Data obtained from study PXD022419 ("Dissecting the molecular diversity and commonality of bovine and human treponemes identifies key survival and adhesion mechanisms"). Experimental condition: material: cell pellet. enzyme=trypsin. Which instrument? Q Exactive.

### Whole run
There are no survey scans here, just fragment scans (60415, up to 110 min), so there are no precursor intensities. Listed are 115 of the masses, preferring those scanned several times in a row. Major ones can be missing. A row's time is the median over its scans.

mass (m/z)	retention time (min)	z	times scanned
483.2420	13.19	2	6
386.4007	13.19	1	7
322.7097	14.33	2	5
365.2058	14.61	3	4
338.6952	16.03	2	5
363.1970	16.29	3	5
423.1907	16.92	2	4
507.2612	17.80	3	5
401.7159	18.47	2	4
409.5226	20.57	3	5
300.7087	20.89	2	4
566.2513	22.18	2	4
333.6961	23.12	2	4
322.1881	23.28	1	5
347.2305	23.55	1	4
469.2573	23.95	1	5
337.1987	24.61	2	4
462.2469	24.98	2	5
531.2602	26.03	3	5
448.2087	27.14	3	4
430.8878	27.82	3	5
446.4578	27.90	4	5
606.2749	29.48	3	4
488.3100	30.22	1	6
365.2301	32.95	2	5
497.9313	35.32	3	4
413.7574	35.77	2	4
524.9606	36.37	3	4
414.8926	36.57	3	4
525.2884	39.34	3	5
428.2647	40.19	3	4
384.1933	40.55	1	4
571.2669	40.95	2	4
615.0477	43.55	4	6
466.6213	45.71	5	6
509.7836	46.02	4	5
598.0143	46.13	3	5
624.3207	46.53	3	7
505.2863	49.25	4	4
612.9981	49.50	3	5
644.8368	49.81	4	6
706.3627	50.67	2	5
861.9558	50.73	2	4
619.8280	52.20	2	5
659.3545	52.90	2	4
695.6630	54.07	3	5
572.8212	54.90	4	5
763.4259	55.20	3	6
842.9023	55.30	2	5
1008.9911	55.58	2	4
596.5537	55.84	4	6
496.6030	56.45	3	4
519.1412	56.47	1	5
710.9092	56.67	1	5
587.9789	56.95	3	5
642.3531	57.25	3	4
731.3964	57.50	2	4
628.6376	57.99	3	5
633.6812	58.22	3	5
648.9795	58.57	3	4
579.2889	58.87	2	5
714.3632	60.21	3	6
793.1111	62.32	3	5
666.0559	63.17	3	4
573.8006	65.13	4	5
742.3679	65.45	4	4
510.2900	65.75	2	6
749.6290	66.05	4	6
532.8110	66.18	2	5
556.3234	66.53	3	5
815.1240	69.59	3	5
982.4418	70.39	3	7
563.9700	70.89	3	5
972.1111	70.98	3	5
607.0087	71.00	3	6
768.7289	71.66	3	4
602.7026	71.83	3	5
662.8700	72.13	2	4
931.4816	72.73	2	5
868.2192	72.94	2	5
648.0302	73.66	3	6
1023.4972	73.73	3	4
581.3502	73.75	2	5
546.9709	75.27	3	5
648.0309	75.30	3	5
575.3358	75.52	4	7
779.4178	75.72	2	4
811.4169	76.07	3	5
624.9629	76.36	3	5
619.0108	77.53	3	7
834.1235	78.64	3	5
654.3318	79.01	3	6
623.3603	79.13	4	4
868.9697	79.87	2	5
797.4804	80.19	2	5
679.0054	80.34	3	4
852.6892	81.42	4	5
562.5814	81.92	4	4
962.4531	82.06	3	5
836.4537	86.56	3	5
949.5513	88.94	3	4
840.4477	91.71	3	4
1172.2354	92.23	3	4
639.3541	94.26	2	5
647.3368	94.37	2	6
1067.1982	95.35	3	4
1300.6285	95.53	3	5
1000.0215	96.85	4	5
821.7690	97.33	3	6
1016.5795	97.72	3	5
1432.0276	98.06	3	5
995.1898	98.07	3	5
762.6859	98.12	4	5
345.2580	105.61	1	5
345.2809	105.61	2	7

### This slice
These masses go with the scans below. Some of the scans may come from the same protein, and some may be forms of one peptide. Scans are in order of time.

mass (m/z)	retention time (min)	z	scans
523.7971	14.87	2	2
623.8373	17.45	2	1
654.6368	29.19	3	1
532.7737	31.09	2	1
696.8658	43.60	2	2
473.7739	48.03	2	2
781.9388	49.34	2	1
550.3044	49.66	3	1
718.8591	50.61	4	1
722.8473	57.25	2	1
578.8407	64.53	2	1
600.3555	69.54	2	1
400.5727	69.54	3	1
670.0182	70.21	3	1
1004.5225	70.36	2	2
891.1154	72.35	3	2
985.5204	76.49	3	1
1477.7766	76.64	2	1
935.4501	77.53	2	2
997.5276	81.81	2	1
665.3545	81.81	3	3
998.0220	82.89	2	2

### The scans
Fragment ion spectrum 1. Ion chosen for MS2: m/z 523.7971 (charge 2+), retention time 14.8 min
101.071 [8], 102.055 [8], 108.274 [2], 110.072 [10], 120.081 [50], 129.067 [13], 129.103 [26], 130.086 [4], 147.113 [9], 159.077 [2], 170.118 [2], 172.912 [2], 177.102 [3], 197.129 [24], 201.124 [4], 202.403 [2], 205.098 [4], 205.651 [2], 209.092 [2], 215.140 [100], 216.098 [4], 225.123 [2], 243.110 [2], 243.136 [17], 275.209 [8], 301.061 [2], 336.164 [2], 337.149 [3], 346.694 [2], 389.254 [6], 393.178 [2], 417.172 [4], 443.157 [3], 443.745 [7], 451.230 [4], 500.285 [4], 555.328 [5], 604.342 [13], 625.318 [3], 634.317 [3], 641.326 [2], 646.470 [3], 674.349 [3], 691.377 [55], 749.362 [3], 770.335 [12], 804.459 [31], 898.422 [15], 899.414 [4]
Possible identities:
1. EIISSQNKK, 0.99
From: HAMP domain-containing protein (FUT82_10270, A0AAE6IUF3, Treponema phagedenis)
Annotated peaks: 101.071 Q immonium; 102.055 a1; 129.103 y1-H2O; 130.086 y1-NH3; 147.113 y1; 201.124 IS internal; 215.140 a2; 216.098 SQ internal; 225.123 b2-H2O; 243.110 QN internal; 243.136 b2; 275.209 y2; 389.254 y3; 417.172 SSQN internal; 500.285 y4-NH3; 604.342 y5; 641.326 b6-NH3; 674.349 y6-NH3; 691.377 y6; 804.459 y7

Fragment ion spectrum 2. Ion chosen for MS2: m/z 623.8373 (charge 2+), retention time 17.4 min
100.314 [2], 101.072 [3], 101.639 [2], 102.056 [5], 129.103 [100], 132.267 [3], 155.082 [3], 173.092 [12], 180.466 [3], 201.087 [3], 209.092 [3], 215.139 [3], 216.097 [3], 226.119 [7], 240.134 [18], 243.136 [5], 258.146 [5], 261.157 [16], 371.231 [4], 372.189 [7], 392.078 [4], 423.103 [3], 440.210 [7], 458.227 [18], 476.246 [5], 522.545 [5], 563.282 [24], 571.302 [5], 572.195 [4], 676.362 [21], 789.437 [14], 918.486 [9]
Possible identities:
1. AEKEIISSQNK, 0.99
From: HAMP domain-containing protein (FUT82_10270, A0AAE6IUF3, Treponema phagedenis)
Annotated peaks: 101.072 Q immonium; 102.056 E immonium; 129.103 y1-H2O; 173.092 a2; 201.087 b2; 215.139 EI-CO internal; 216.097 SQ internal; 240.134 EK-H2O internal; 243.136 EI internal; 258.146 EK internal; 261.157 y2; 371.231 KEI internal; 372.189 y3-NH3; 440.210 b4-H2O; 458.227 b4; 476.246 y4; 563.282 y5; 571.302 b5; 676.362 y6; 789.437 y7; 918.486 y8

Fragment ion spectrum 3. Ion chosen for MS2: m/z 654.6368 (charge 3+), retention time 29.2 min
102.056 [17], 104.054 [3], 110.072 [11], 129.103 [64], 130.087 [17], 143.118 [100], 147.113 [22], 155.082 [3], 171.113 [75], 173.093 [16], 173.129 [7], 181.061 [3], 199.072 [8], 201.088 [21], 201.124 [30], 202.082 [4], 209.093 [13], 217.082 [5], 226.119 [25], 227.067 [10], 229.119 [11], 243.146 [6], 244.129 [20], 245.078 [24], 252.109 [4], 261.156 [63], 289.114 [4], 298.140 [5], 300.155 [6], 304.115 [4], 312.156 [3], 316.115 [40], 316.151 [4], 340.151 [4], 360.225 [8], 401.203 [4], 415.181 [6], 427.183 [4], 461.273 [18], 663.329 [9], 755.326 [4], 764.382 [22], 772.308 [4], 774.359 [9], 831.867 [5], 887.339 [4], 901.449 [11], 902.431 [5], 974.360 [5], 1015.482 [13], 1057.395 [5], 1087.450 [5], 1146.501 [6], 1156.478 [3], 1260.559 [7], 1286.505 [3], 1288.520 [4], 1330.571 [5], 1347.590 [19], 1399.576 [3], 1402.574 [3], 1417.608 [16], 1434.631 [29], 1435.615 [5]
Possible identities:
1. VAEDLSSNMNHTSDTVNK, 0.99
From: HAMP domain-containing protein (FUT82_10270, A0AAE6IUF3, Treponema phagedenis)
Annotated peaks: 102.056 E immonium; 104.054 M immonium; 110.072 H immonium; 129.103 y1-H2O; 130.087 y1-NH3; 143.118 a2; 147.113 y1; 171.113 b2; 173.093 AE-CO internal; 173.129 LS-CO internal; 199.072 DT-H2O internal; 201.088 AE internal; 201.124 LS internal; 202.082 SN internal; 217.082 DT internal; 227.067 ED-H2O internal; 229.119 DL internal; 243.146 y2-H2O; 244.129 y2-NH3; 245.078 ED internal; 252.109 NH internal; 261.156 y2; 289.114 SSN internal; 298.140 DLS-H2O internal; 300.155 b3; 304.115 TSD internal; 316.115 AED internal; 316.151 DLS internal; 360.225 y3; 415.181 b4; 461.273 y4; 663.329 y6; 764.382 y7; 774.359 y14^2; 831.867 y15^2; 901.449 y8; 1015.482 y9; 1260.559 y11; 1330.571 y12-NH3; 1347.590 y12; 1417.608 y13-NH3; 1434.631 y13

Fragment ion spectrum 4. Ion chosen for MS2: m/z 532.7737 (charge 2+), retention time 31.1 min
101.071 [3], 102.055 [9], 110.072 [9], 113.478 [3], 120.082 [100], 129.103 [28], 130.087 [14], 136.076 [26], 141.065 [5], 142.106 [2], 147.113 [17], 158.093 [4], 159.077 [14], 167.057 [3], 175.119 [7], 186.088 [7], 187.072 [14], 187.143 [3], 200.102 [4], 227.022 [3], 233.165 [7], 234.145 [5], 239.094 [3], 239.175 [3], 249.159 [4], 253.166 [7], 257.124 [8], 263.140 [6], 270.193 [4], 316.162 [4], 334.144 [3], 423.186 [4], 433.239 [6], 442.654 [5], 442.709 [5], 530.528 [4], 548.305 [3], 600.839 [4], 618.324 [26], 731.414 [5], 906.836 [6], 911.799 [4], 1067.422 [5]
Possible identities:
1. DAFIANAQSK, 0.99
From: Aminotransferase class V-fold PLP-dependent enzyme (yhfS, A0A0B7GSM4, Treponema phagedenis)
Annotated peaks: 101.071 Q immonium; 120.082 F immonium; 129.103 y1-H2O; 130.087 y1-NH3; 147.113 y1; 158.093 AN-CO internal; 159.077 a2; 186.088 AN internal; 187.072 b2; 200.102 AQ internal; 234.145 y2; 257.124 ANA internal; 334.144 b3; 433.239 y4; 618.324 y6; 731.414 y7

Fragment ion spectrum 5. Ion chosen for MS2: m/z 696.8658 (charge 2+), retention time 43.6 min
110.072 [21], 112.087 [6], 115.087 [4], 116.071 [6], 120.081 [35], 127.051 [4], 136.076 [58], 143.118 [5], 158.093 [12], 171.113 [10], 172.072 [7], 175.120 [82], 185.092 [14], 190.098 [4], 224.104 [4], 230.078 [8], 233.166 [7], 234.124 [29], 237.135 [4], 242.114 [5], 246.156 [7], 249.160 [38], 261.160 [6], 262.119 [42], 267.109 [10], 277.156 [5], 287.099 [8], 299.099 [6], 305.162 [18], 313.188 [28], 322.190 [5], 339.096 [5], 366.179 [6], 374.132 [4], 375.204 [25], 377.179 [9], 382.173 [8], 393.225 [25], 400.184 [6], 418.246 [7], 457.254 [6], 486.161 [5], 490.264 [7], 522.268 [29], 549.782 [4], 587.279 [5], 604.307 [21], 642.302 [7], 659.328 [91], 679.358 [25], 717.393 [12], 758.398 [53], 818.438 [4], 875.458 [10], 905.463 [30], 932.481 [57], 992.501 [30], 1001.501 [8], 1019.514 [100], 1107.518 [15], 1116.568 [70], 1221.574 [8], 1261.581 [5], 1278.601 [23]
Possible identities:
1. YLPSGGTINISDR, 0.99
From: HAMP domain-containing protein (FUT82_10270, A0AAE6IUF3, Treponema phagedenis)
Annotated peaks: 112.087 R-NH3 immonium; 136.076 Y immonium; 158.093 y1-NH3; 175.120 y1; 185.092 PS internal; 224.104 PSG-H2O internal; 242.114 PSG internal; 249.160 a2; 277.156 b2; 377.179 y3; 490.264 y4; 549.782 y11-H2O^2; 587.279 y5-NH3; 604.307 y5; 717.393 y6; 818.438 y7; 875.458 y8; 932.481 y9; 1001.501 y10-H2O; 1019.514 y10; 1116.568 y11
Apparently also in the isolation window: IGNDSFVHEFAR (2+, m/z 696.34): 171.113 b2; 246.156 y2; 393.225 y3; 400.184 b4; 522.268 y4; 659.328 y5; 758.398 y6; 905.463 y7; 992.501 y8; 1107.518 y9; 1221.574 y10

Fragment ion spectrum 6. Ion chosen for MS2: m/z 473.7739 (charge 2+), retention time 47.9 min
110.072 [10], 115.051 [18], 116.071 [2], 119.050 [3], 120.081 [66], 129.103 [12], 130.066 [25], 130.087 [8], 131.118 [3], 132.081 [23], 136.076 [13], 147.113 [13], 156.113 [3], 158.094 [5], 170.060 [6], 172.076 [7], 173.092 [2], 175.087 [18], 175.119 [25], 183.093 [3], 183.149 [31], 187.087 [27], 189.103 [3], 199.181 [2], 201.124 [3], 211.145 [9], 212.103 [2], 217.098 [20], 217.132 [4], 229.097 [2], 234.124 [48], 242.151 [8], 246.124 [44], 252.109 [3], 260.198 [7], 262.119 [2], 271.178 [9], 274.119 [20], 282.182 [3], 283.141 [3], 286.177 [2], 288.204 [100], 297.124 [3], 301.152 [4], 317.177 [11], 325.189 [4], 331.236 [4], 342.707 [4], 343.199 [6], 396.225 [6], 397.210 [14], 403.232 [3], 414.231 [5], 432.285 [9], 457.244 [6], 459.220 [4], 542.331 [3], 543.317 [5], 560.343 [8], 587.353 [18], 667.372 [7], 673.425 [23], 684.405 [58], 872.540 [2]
Possible identities:
1. SWIQTALK, 0.99
From: HAMP domain-containing protein (FUT82_10270, A0AAE6IUF3, Treponema phagedenis)
Annotated peaks: 129.103 y1-H2O; 130.087 y1-NH3; 147.113 y1; 246.124 a2; 260.198 y2; 274.119 b2; 331.236 y3; 432.285 y4; 542.331 y5-H2O; 543.317 y5-NH3; 560.343 y5; 673.425 y6

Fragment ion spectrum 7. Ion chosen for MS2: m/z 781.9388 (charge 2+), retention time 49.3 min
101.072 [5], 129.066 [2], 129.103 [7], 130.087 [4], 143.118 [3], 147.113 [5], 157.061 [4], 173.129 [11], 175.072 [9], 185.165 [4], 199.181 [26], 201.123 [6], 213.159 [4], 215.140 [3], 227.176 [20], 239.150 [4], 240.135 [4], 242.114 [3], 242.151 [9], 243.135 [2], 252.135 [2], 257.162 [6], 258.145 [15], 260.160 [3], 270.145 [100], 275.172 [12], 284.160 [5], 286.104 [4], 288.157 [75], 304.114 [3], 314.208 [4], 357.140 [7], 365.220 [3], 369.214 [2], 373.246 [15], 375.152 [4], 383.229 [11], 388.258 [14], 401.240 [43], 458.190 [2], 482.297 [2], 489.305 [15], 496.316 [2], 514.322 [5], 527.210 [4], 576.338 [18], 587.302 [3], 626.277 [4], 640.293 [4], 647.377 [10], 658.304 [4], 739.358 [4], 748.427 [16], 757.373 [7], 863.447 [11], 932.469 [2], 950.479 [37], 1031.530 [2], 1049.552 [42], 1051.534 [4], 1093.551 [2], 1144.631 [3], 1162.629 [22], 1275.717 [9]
Possible identities:
1. SSIIIVSDTASTLQK, 0.99
From: HAMP domain-containing protein (FUT82_10270, A0AAE6IUF3, Treponema phagedenis)
Annotated peaks: 101.072 Q immonium; 129.103 y1-H2O; 130.087 y1-NH3; 147.113 y1; 157.061 b2-H2O; 173.129 SI-CO internal; 175.072 b2; 185.165 IV-CO internal; 199.181 II-CO internal; 201.123 SI internal; 213.159 IV internal; 215.140 TL internal; 227.176 II internal; 242.151 LQ internal; 257.162 y2-H2O; 258.145 y2-NH3; 260.160 a3; 270.145 b3-H2O; 275.172 y2; 286.104 SDT-H2O internal; 288.157 b3; 304.114 SDT internal; 314.208 SII internal; 373.246 a4; 375.152 SDTA internal; 383.229 b4-H2O; 388.258 y3; 401.240 b4; 489.305 y4; 496.316 b5-H2O; 514.322 b5; 576.338 y5; 647.377 y6; 748.427 y7; 863.447 y8; 932.469 y9-H2O; 950.479 y9; 1031.530 y10-H2O; 1049.552 y10; 1144.631 y11-H2O; 1162.629 y11; 1275.717 y12

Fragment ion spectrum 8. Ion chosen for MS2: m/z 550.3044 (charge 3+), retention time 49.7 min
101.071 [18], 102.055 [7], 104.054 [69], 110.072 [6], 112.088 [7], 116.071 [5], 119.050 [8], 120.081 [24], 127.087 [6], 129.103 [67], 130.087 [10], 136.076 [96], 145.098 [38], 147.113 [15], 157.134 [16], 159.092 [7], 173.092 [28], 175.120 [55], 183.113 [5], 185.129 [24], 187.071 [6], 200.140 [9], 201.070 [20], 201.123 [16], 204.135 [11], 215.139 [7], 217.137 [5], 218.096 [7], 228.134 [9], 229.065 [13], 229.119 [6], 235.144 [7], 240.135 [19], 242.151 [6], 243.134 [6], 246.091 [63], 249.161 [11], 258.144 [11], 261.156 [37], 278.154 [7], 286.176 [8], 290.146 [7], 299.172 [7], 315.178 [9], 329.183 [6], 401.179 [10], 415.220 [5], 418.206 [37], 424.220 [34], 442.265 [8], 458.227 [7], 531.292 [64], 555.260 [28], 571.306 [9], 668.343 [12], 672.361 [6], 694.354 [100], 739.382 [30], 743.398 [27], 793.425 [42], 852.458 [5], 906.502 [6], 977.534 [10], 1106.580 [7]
Possible identities:
1. TAIEKEAIVYLQDR, 0.99
From: HAMP domain-containing protein (FUT82_10270, A0AAE6IUF3, Treponema phagedenis)
Annotated peaks: 101.071 Q immonium; 102.055 E immonium; 112.088 R-NH3 immonium; 136.076 Y immonium; 145.098 a2; 157.134 AI-CO internal; 173.092 b2; 175.120 y1; 185.129 AI internal; 215.139 IE-CO internal; 240.135 EK-H2O internal; 242.151 LQ internal; 243.134 IE internal; 258.144 EK internal; 286.176 b3; 290.146 y2; 329.183 KEA internal; 401.179 y3-NH3; 415.220 b4; 418.206 y3; 442.265 AIEK internal; 458.227 EKEA internal; 531.292 y4; 672.361 b6; 694.354 y5; 743.398 b7; 793.425 y6; 906.502 y7; 977.534 y8; 1106.580 y9
Apparently also in the isolation window: MNIAIMYGGK (2+, m/z 549.28): 147.113 y1; 204.135 y2; 246.091 b2; 261.156 y3; 424.220 y4; 555.260 y5; 668.343 y6; 739.382 y7

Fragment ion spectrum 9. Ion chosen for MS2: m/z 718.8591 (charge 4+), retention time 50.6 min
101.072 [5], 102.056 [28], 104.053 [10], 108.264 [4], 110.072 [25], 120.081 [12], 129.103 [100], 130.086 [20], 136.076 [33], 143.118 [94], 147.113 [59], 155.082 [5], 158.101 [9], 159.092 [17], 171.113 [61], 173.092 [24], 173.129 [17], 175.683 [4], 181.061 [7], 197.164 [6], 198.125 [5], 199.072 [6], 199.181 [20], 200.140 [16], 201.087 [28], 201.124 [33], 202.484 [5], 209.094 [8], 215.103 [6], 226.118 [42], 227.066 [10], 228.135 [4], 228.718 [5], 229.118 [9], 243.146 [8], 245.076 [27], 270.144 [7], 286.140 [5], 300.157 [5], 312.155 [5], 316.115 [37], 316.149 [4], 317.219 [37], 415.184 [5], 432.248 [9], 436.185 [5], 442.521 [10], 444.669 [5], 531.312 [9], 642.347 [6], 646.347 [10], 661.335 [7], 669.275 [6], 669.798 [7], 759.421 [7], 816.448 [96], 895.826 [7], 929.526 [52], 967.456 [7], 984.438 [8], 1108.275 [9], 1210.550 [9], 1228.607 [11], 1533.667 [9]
Compared with scan 3, the neutral mass is about 910.52 Da heavier. Shared peaks include scan 3's b2, b3, b4 and y1.
Possible identities:
1. VAEDLSSNMNHTSDTVNKIGIDVDGIK, 0.90
From: HAMP domain-containing protein (FUT82_10270, A0AAE6IUF3, Treponema phagedenis)
Annotated peaks: 102.056 E immonium; 104.053 M immonium; 110.072 H immonium; 129.103 y1-H2O; 130.086 y1-NH3; 143.118 a2; 147.113 y1; 171.113 b2; 173.092 AE-CO internal; 173.129 LS-CO internal; 201.087 AE internal; 201.124 LS internal; 215.103 DV internal; 227.066 ED-H2O internal; 229.118 DL internal; 243.146 NK internal; 245.076 ED internal; 286.140 GID internal; 300.157 b3; 316.115 AED internal; 316.149 DLS internal; 317.219 y3; 415.184 b4; 432.248 y4; 531.312 y5; 646.347 y6; 759.421 y7; 816.448 y8; 929.526 y9

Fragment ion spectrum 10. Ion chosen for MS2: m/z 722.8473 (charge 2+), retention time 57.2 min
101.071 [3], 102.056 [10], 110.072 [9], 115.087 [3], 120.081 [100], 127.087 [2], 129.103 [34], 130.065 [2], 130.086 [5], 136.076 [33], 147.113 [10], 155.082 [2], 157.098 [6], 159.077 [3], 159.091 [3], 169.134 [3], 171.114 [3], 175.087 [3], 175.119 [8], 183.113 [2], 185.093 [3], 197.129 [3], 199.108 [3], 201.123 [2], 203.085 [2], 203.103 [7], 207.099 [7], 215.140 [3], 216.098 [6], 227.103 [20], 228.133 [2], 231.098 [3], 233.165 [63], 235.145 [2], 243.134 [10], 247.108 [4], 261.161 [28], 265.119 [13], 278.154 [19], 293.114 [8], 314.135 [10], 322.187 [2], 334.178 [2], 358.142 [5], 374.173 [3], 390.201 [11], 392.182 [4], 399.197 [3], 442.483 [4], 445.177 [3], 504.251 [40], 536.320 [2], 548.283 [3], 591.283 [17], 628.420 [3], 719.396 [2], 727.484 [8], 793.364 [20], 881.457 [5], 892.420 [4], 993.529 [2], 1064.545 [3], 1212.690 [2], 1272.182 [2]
Possible identities:
1. FLEYVAMSPEMK, 0.99
From: HAMP domain-containing protein (FUT82_10270, A0AAE6IUF3, Treponema phagedenis)
Annotated peaks: 102.056 E immonium; 120.081 F immonium; 129.103 y1-H2O; 130.086 y1-NH3; 136.076 Y immonium; 147.113 y1; 157.098 SP-CO internal; 171.114 VA internal; 185.093 SP internal; 199.108 PE-CO internal; 203.085 AM internal; 215.140 LE-CO internal; 227.103 PE internal; 233.165 a2; 243.134 LE internal; 261.161 b2; 265.119 EY-CO internal; 278.154 y2; 293.114 EY internal; 314.135 SPE internal; 334.178 YVA internal; 358.142 PEM internal; 374.173 EYV-H2O internal; 390.201 b3; 392.182 EYV internal; 445.177 MSPE internal; 504.251 y4; 591.283 y5; 793.364 y7; 892.420 y8

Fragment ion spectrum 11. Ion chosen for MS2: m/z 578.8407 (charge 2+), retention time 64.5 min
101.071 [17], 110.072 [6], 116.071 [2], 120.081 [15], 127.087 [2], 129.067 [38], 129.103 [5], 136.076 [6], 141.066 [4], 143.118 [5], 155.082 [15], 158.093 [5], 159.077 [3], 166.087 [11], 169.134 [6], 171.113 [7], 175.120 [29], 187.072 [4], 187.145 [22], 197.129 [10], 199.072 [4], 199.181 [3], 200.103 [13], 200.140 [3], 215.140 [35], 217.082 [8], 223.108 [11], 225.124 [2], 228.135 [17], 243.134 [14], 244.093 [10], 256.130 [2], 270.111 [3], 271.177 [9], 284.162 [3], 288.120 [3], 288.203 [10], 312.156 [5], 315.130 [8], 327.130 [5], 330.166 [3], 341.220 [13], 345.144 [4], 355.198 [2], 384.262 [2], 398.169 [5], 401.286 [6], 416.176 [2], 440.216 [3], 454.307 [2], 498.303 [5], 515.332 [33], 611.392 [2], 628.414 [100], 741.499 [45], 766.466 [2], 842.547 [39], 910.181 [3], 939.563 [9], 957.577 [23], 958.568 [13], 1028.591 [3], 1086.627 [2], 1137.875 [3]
Possible identities:
1. AGADTILNILR, 0.99
From: Aminotransferase class V-fold PLP-dependent enzyme (yhfS, A0A0B7GSM4, Treponema phagedenis)
Annotated peaks: 101.071 a2; 129.067 b2; 158.093 y1-NH3; 159.077 AD-CO internal; 175.120 y1; 187.072 AD internal; 187.145 TI-CO internal; 197.129 TI-H2O internal; 199.072 DT-H2O internal; 200.103 b3; 200.140 LN-CO internal; 215.140 TI internal; 217.082 DT internal; 228.135 LN internal; 244.093 GAD internal; 270.111 ADT-H2O internal; 271.177 y2-NH3; 288.120 ADT internal; 288.203 y2; 312.156 DTI-H2O internal; 315.130 b4; 330.166 DTI internal; 341.220 ILN internal; 345.144 GADT internal; 384.262 y3-NH3; 398.169 b5-H2O; 401.286 y3; 416.176 b5; 498.303 y4-NH3; 515.332 y4; 611.392 y5-NH3; 628.414 y5; 741.499 y6; 842.547 y7; 939.563 y8-H2O; 957.577 y8

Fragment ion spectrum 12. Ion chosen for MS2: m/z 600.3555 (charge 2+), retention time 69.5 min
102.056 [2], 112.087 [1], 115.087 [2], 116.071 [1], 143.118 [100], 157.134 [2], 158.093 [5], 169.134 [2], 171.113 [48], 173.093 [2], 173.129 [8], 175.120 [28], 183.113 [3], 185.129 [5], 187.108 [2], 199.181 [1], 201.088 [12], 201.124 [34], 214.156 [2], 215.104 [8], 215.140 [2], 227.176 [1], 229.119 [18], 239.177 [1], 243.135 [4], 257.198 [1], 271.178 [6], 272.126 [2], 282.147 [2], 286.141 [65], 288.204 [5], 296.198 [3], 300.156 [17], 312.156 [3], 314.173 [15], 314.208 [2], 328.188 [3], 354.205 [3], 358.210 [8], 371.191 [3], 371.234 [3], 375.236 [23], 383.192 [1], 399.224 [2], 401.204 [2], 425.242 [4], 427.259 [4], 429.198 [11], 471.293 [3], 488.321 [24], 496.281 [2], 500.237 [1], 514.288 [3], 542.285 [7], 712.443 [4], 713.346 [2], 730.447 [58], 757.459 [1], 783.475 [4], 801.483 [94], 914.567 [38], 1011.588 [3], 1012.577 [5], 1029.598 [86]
Possible identities:
1. AVDLAELISIR, 0.99
From: HAMP domain-containing protein (FUT82_10270, A0AAE6IUF3, Treponema phagedenis)
Annotated peaks: 102.056 E immonium; 112.087 R-NH3 immonium; 143.118 a2; 157.134 LA-CO internal; 158.093 y1-NH3; 171.113 b2; 173.093 AE-CO internal; 173.129 IS-CO internal; 175.120 y1; 183.113 IS-H2O internal; 185.129 LA internal; 187.108 VD-CO internal; 199.181 LI-CO internal; 201.088 AE internal; 201.124 IS internal; 215.104 VD internal; 215.140 EL-CO internal; 227.176 LI internal; 229.119 DL internal; 243.135 EL internal; 271.178 y2-NH3; 286.141 b3; 288.204 y2; 296.198 LIS-H2O internal; 300.156 DLA internal; 314.173 LAE internal; 314.208 LIS internal; 328.188 VDL internal; 358.210 y3-NH3; 375.236 y3; 399.224 b4; 427.259 LAEL internal; 429.198 DLAE internal; 471.293 y4-NH3; 488.321 y4; 712.443 y6-H2O; 730.447 y6; 783.475 y7-H2O; 801.483 y7; 914.567 y8; 1011.588 y9-H2O; 1012.577 y9-NH3; 1029.598 y9

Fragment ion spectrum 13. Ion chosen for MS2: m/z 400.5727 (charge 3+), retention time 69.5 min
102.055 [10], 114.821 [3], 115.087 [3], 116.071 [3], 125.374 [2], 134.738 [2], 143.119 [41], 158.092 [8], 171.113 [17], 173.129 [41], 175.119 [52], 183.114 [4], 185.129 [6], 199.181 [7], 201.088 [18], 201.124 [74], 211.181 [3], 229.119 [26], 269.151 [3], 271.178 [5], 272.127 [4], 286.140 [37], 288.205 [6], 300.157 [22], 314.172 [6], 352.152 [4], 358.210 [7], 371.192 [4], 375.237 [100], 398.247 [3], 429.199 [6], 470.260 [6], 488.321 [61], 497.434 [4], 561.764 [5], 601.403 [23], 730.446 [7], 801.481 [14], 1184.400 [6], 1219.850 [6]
The same neutral mass as scan 12, at another charge and at about the same time. Shared peaks include scan 12's b2, b3, y1, y2, y3, y4, y6 and y7.
Possible identities:
1. AVDLAELISIR, 0.99
From: HAMP domain-containing protein (FUT82_10270, A0AAE6IUF3, Treponema phagedenis)
Annotated peaks: 102.055 E immonium; 143.119 a2; 158.092 y1-NH3; 171.113 b2; 173.129 IS-CO internal; 175.119 y1; 183.114 IS-H2O internal; 185.129 LA internal; 201.088 AE internal; 201.124 IS internal; 229.119 DL internal; 271.178 y2-NH3; 286.140 b3; 288.205 y2; 300.157 DLA internal; 314.172 LAE internal; 358.210 y3-NH3; 375.237 y3; 429.199 DLAE internal; 470.260 b5; 488.321 y4; 601.403 y5; 730.446 y6; 801.481 y7

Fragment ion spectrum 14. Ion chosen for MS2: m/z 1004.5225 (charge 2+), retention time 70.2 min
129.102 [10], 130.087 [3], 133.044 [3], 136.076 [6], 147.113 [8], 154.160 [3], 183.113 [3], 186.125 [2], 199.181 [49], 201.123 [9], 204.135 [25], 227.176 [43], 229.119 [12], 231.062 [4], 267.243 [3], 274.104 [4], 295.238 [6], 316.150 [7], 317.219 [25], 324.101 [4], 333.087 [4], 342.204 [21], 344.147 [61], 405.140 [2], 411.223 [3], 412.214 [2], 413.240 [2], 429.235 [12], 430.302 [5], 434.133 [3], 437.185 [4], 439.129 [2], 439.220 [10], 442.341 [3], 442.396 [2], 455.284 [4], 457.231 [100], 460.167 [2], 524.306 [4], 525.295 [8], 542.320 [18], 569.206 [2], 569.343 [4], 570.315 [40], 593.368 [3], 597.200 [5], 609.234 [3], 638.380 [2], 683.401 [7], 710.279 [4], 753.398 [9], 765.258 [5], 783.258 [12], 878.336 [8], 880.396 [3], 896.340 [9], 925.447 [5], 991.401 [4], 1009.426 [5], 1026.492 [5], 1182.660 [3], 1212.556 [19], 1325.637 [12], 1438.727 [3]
Possible identities:
1. IIDDILIGETGDC[Carbamidomethyl]YILGK, 0.99
From: HAMP domain-containing protein (FUT82_10270, A0AAE6IUF3, Treponema phagedenis)
Annotated peaks: 129.102 y1-H2O; 130.087 y1-NH3; 133.044 C(cam) immonium; 136.076 Y immonium; 147.113 y1; 186.125 y2-H2O; 199.181 a2; 201.123 ID-CO internal; 204.135 y2; 227.176 b2; 229.119 ID internal; 231.062 DD internal; 274.104 TGD internal; 317.219 y3; 324.101 C[Carbamidomethyl]Y internal; 333.087 GDC[Carbamidomethyl] internal; 342.204 b3; 344.147 IDD internal; 413.240 LIGE internal; 429.235 a4; 430.302 y4; 434.133 TGDC[Carbamidomethyl] internal; 437.185 C[Carbamidomethyl]YI internal; 439.129 DC[Carbamidomethyl]Y internal; 439.220 b4-H2O; 457.231 b4; 542.320 a5; 570.315 b5; 593.368 y5; 683.401 b6; 753.398 y6; 925.447 y8; 1026.492 y9; 1212.556 y11; 1325.637 y12; 1438.727 y13

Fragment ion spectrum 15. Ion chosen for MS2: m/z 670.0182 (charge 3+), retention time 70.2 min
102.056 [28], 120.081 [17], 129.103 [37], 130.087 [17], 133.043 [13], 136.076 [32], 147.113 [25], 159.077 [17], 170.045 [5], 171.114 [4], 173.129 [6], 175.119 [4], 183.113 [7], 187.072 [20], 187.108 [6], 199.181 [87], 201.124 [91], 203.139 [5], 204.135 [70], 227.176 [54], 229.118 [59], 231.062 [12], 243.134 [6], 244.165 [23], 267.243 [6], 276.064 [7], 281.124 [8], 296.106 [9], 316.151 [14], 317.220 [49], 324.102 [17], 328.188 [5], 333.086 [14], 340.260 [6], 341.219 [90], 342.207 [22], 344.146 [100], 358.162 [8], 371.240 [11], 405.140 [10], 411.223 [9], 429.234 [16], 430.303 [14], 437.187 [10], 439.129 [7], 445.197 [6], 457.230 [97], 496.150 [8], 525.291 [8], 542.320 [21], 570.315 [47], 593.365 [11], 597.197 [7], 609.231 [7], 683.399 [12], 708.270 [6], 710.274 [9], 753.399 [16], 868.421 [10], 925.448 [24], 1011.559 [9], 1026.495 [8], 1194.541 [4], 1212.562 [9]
The same neutral mass as scan 14, in a different charge state and at about the same time. Recurring here: scan 14's y2, y3, y4, y5, y6, y8, y9 and y11.
Possible identities:
1. IIDDILIGETGDC[Carbamidomethyl]YILGK, 0.99
From: HAMP domain-containing protein (FUT82_10270, A0AAE6IUF3, Treponema phagedenis)
Annotated peaks: 102.056 E immonium; 129.103 y1-H2O; 130.087 y1-NH3; 133.043 C(cam) immonium; 136.076 Y immonium; 147.113 y1; 159.077 TG internal; 171.114 IG internal; 187.072 GE internal; 187.108 y2-NH3; 199.181 a2; 201.124 ID-CO internal; 204.135 y2; 227.176 b2; 229.118 ID internal; 231.062 DD internal; 276.064 DC[Carbamidomethyl] internal; 296.106 C[Carbamidomethyl]Y-CO internal; 317.220 y3; 324.102 C[Carbamidomethyl]Y internal; 333.086 GDC[Carbamidomethyl] internal; 340.260 ILI internal; 342.207 b3; 344.146 IDD internal; 429.234 a4; 430.303 y4; 437.187 C[Carbamidomethyl]YI internal; 439.129 DC[Carbamidomethyl]Y internal; 457.230 b4; 496.150 GDC[Carbamidomethyl]Y internal; 542.320 a5; 570.315 b5; 593.365 y5; 683.399 b6; 753.399 y6; 868.421 y7; 925.448 y8; 1026.495 y9; 1194.541 y11-H2O; 1212.562 y11

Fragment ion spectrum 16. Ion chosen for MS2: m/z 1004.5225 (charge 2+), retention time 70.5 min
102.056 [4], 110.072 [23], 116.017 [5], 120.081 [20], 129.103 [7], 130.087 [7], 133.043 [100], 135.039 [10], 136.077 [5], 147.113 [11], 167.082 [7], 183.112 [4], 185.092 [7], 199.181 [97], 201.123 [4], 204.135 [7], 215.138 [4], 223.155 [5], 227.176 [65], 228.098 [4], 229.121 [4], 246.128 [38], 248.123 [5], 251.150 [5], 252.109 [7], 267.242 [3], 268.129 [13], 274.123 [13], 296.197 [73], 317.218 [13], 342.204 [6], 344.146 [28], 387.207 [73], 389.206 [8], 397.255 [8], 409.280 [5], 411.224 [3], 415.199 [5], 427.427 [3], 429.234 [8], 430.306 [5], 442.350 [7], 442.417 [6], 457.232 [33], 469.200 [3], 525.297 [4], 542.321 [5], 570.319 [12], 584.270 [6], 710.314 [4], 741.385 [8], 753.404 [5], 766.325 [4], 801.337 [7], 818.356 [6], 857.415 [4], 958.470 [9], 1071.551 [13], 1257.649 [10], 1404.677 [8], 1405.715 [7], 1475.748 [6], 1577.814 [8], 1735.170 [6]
Same precursor as scan 14 and at about the same time. Recurring here: scan 14's b3, b4, b5, y1, y2, y3, y4 and y6.
Possible identities:
1. IIDDILIGETGDC[Carbamidomethyl]YILGK, 0.99
From: HAMP domain-containing protein (FUT82_10270, A0AAE6IUF3, Treponema phagedenis)
Annotated peaks: 102.056 E immonium; 129.103 y1-H2O; 130.087 y1-NH3; 133.043 C(cam) immonium; 136.077 Y immonium; 147.113 y1; 199.181 a2; 204.135 y2; 227.176 b2; 317.218 y3; 342.204 b3; 344.146 IDD internal; 429.234 a4; 430.306 y4; 457.232 b4; 542.321 a5; 570.319 b5; 753.404 y6

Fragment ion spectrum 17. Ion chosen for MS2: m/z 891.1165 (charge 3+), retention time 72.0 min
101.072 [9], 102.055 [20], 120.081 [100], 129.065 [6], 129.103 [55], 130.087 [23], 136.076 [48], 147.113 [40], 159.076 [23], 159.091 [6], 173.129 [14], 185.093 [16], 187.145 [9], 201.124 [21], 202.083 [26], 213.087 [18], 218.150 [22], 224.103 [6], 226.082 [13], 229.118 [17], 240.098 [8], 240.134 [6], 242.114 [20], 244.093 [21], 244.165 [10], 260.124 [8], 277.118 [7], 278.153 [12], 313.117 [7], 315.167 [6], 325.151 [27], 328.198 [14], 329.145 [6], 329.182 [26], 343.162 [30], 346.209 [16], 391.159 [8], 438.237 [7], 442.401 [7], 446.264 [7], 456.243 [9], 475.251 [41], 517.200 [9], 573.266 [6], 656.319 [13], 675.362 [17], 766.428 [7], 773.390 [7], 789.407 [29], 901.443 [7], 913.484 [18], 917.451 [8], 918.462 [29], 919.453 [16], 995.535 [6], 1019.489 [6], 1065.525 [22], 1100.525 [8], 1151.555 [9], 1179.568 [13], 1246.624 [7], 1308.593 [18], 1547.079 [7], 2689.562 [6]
Possible identities:
1. TGTTIAEKDFSLVENFENSIEQAK, 0.90
From: HAMP domain-containing protein (FUT82_10270, A0AAE6IUF3, Treponema phagedenis)
Annotated peaks: 101.072 Q immonium; 102.055 E immonium; 120.081 F immonium; 129.103 y1-H2O; 130.087 y1-NH3; 147.113 y1; 159.076 b2; 201.124 y2-NH3; 202.083 NS internal; 218.150 y2; 226.082 EN-H2O internal; 229.118 VE internal; 242.114 b3-H2O; 244.093 EN internal; 260.124 b3; 277.118 FE internal; 315.167 NSI internal; 328.198 y3-H2O; 329.145 EQA internal; 329.182 y3-NH3; 343.162 b4-H2O; 346.209 y3; 391.159 ENF internal; 456.243 b5-H2O; 475.251 y4; 656.319 b7-H2O; 675.362 y6; 789.407 y7; 901.443 y8-NH3; 917.451 b9; 918.462 y8; 1065.525 y9; 1151.555 b11; 1179.568 y10; 1246.624 b12-H2O; 1308.593 y11

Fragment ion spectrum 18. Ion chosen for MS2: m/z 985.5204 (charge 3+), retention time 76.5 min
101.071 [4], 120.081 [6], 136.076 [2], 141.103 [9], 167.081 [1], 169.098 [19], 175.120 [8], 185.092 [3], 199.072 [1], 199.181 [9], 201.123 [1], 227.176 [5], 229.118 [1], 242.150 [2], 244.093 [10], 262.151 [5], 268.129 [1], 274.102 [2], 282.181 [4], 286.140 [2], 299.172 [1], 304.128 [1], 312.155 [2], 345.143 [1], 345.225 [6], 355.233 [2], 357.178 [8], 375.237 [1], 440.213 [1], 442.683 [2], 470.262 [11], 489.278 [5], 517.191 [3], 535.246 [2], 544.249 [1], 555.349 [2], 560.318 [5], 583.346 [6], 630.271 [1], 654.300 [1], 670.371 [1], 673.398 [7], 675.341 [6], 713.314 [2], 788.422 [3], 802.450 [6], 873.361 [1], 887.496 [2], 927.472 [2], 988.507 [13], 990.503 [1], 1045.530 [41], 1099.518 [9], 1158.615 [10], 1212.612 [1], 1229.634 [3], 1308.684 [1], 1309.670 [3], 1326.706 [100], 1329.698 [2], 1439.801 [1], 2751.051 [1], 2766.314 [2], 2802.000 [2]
Possible identities:
1. ILQDISEGAGDLTTTLPAIGGEEIANLSR, 0.99
From: HAMP domain-containing protein (FUT82_10270, A0AAE6IUF3, Treponema phagedenis)
Annotated peaks: 101.071 Q immonium; 141.103 PA-CO internal; 169.098 PA internal; 175.120 y1; 199.181 a2; 201.123 IS internal; 227.176 b2; 229.118 DI internal; 242.150 LQ internal; 244.093 QD internal; 262.151 y2; 274.102 SEG internal; 282.181 LPA internal; 286.140 GDL internal; 299.172 IAN internal; 345.143 SEGA internal; 355.233 b3; 357.178 LQD internal; 375.237 y3; 470.262 b4; 489.278 y4; 555.349 a5; 560.318 y5; 583.346 b5; 670.371 b6; 673.398 y6; 802.450 y7; 927.472 b9; 988.507 y9; 1045.530 y10; 1099.518 b11; 1158.615 y11; 1212.612 b12; 1229.634 y12; 1308.684 y13-H2O; 1309.670 y13-NH3; 1326.706 y13; 1439.801 y14

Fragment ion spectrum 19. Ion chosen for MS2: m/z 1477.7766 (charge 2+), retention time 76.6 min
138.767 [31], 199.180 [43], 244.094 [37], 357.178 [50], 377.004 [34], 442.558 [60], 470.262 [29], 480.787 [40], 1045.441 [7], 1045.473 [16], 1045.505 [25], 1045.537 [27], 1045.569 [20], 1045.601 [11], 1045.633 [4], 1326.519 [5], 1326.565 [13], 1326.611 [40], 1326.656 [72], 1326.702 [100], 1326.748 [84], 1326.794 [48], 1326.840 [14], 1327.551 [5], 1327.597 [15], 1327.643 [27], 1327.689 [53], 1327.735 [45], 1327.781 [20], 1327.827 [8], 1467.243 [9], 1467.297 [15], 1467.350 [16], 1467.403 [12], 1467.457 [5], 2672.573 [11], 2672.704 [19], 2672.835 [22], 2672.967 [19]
The same neutral mass as scan 18, in a different charge state and at about the same time. Recurring here: scan 18's b4, y10 and y13.
Possible identities:
1. ILQDISEGAGDLTTTLPAIGGEEIANLSR, 0.60
2. something unlisted, 0.40
From: HAMP domain-containing protein (FUT82_10270, A0AAE6IUF3, Treponema phagedenis), if the peptide is right
Annotated peaks: 199.180 a2; 470.262 b4; 1045.537 y10; 1326.702 y13

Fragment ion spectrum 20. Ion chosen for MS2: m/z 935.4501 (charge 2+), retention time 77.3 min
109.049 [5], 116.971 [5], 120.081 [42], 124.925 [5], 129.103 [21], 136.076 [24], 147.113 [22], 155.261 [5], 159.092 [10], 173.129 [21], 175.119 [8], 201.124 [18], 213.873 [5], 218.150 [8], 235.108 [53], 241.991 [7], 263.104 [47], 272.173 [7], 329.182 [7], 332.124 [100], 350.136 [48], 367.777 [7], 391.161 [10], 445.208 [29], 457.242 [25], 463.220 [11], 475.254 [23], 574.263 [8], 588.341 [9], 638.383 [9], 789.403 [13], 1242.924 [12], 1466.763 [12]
Relative to scan 17, the neutral mass is about 801.44 Da lighter. The peaks in common include scan 17's y1, y2, y4 and y7.
Possible identities:
1. DFSLVENFENSIEQAK, 0.99
From: HAMP domain-containing protein (FUT82_10270, A0AAE6IUF3, Treponema phagedenis)
Annotated peaks: 120.081 F immonium; 129.103 y1-H2O; 147.113 y1; 201.124 y2-NH3; 218.150 y2; 235.108 a2; 263.104 b2; 329.182 y3-NH3; 332.124 b3-H2O; 350.136 b3; 391.161 ENF internal; 445.208 b4-H2O; 457.242 y4-H2O; 463.220 b4; 475.254 y4; 588.341 y5; 789.403 y7

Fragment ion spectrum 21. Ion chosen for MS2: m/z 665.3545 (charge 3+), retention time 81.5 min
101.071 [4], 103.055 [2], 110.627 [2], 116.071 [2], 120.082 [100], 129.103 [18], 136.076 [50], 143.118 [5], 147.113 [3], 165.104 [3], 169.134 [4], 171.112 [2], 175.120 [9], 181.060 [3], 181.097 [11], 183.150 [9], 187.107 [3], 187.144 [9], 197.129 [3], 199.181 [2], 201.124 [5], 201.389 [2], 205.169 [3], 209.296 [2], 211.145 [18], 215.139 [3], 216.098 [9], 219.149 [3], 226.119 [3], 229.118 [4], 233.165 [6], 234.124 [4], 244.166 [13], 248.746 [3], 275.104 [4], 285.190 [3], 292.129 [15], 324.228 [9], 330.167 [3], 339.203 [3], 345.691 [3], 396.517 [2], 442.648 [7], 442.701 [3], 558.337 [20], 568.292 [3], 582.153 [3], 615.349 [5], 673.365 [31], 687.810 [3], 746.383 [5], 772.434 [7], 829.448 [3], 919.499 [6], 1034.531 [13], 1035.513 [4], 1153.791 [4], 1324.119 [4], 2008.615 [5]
Possible identities:
1. YQPLLMTLDFVDVNGIR, 0.99
From: HAMP domain-containing protein (FUT82_10270, A0AAE6IUF3, Treponema phagedenis)
Annotated peaks: 101.071 Q immonium; 120.082 F immonium; 136.076 Y immonium; 143.118 GI-CO internal; 171.112 GI internal; 175.120 y1; 183.150 PL-CO internal; 187.144 TL-CO internal; 197.129 TL-H2O internal; 201.124 LD-CO internal; 211.145 PL internal; 215.139 TL internal; 226.119 QP internal; 229.118 LD internal; 275.104 b2-NH3; 292.129 b2; 324.228 PLL internal; 330.167 TLD internal; 339.203 QPL internal; 558.337 y5; 615.349 b5; 673.365 y6; 746.383 b6; 772.434 y7; 919.499 y8; 1034.531 y9

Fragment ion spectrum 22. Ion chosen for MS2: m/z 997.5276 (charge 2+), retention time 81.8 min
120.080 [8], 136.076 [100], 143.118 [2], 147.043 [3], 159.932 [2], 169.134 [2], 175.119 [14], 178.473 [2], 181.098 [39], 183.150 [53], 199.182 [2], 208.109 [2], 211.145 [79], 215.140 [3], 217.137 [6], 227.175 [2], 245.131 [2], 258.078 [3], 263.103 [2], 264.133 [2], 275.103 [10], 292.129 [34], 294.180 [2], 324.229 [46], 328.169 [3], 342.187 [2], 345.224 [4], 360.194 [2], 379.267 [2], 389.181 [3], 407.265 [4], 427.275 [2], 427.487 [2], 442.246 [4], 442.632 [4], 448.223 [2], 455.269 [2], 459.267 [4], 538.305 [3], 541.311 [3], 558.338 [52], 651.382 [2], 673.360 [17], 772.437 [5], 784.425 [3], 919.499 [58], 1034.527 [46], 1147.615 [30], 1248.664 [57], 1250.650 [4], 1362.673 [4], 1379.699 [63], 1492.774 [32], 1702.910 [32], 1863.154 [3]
Same neutral mass as scan 21, in a different charge state and at about the same time. Shared peaks include scan 21's b2, y1, y5, y6, y7, y8 and y9.
Possible identities:
1. YQPLLMTLDFVDVNGIR, 0.99
From: HAMP domain-containing protein (FUT82_10270, A0AAE6IUF3, Treponema phagedenis)
Annotated peaks: 120.080 F immonium; 136.076 Y immonium; 175.119 y1; 183.150 PL-CO internal; 199.182 LL-CO internal; 211.145 PL internal; 215.140 TL internal; 217.137 LM-CO internal; 227.175 LL internal; 245.131 LM internal; 263.103 DF internal; 264.133 a2; 275.103 b2-NH3; 292.129 b2; 324.229 PLL internal; 345.224 y3; 389.181 b3; 442.246 y4-NH3; 455.269 PLLM internal; 459.267 y4; 541.311 y5-NH3; 558.338 y5; 673.360 y6; 772.437 y7; 919.499 y8; 1034.527 y9; 1147.615 y10; 1248.664 y11; 1362.673 y12-NH3; 1379.699 y12; 1492.774 y13; 1702.910 y15

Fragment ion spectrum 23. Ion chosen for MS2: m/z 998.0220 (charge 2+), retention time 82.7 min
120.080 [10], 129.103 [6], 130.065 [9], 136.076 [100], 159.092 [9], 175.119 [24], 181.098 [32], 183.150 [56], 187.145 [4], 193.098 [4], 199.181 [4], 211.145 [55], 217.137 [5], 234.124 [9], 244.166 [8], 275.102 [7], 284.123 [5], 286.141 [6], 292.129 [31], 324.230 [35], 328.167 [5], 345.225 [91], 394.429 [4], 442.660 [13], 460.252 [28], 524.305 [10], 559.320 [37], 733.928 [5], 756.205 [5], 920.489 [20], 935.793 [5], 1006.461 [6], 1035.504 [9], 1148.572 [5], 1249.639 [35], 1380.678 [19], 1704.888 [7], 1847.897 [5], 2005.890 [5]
Relative to scan 21, the neutral mass is about 0.99 Da heavier. Recurring here: scan 21's b2 and y1. Moved by the same mass: scan 21's y5 to 559.320, y8 to 920.489, y9 to 1035.504.
Possible identities:
1. YQPLLMTLDFVDVN[Deamidated]GIR, 0.99
From: HAMP domain-containing protein (FUT82_10270, A0AAE6IUF3, Treponema phagedenis)
Annotated peaks: 120.080 F immonium; 136.076 Y immonium; 175.119 y1; 183.150 PL-CO internal; 211.145 PL internal; 275.102 b2-NH3; 286.141 N[Deamidated]GI internal; 292.129 b2; 324.230 PLL internal; 345.225 y3; 460.252 y4; 559.320 y5; 920.489 y8; 1035.504 y9; 1249.639 y11; 1380.678 y12

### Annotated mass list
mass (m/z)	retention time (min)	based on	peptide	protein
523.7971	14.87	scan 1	EIISSQNKK	HAMP domain-containing protein (A0AAE6IUF3)
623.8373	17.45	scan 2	AEKEIISSQNK	HAMP domain-containing protein (A0AAE6IUF3)
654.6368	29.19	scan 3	VAEDLSSNMNHTSDTVNK	HAMP domain-containing protein (A0AAE6IUF3)
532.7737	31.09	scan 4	DAFIANAQSK	yhfS
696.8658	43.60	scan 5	YLPSGGTINISDR	HAMP domain-containing protein (A0AAE6IUF3)
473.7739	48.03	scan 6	SWIQTALK	HAMP domain-containing protein (A0AAE6IUF3)
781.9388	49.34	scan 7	SSIIIVSDTASTLQK	HAMP domain-containing protein (A0AAE6IUF3)
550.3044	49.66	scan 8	TAIEKEAIVYLQDR	HAMP domain-containing protein (A0AAE6IUF3)
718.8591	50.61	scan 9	VAEDLSSNMNHTSDTVNKIGIDVDGIK	HAMP domain-containing protein (A0AAE6IUF3)
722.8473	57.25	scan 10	FLEYVAMSPEMK	HAMP domain-containing protein (A0AAE6IUF3)
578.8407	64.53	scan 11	AGADTILNILR	yhfS
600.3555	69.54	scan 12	AVDLAELISIR	HAMP domain-containing protein (A0AAE6IUF3)
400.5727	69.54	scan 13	AVDLAELISIR	HAMP domain-containing protein (A0AAE6IUF3)
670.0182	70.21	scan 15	IIDDILIGETGDC[Carbamidomethyl]YILGK	HAMP domain-containing protein (A0AAE6IUF3)
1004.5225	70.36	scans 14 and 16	IIDDILIGETGDC[Carbamidomethyl]YILGK	HAMP domain-containing protein (A0AAE6IUF3)
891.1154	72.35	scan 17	TGTTIAEKDFSLVENFENSIEQAK	HAMP domain-containing protein (A0AAE6IUF3)
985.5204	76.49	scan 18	ILQDISEGAGDLTTTLPAIGGEEIANLSR	HAMP domain-containing protein (A0AAE6IUF3)
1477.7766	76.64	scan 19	ILQDISEGAGDLTTTLPAIGGEEIANLSR (uncertain)	HAMP domain-containing protein (A0AAE6IUF3), if the peptide is right
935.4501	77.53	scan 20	DFSLVENFENSIEQAK	HAMP domain-containing protein (A0AAE6IUF3)
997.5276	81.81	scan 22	YQPLLMTLDFVDVNGIR	HAMP domain-containing protein (A0AAE6IUF3)
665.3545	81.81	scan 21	YQPLLMTLDFVDVNGIR	HAMP domain-containing protein (A0AAE6IUF3)
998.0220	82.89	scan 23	YQPLLMTLDFVDVN[Deamidated]GIR	HAMP domain-containing protein (A0AAE6IUF3)

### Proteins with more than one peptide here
- Scans 1, 2, 3, 5, 6, 7, 8, 9, 10, 12, 13, 14, 15, 16, 17, 18, 20, 21, 22 and 23: 15 peptides of HAMP domain-containing protein (FUT82_10270, A0AAE6IUF3, Treponema phagedenis). These scans cover residues 2-13, 46-70, 77-88, 107-144, 192-233, 332-360 and 371-412 of its 708 residues. Scan 19 may belong here too.
- Scans 4 and 11: 2 peptides of Aminotransferase class V-fold PLP-dependent enzyme (yhfS, A0A0B7GSM4, Treponema phagedenis). These scans cover residues 272-281 and 347-357 of its 364 residues.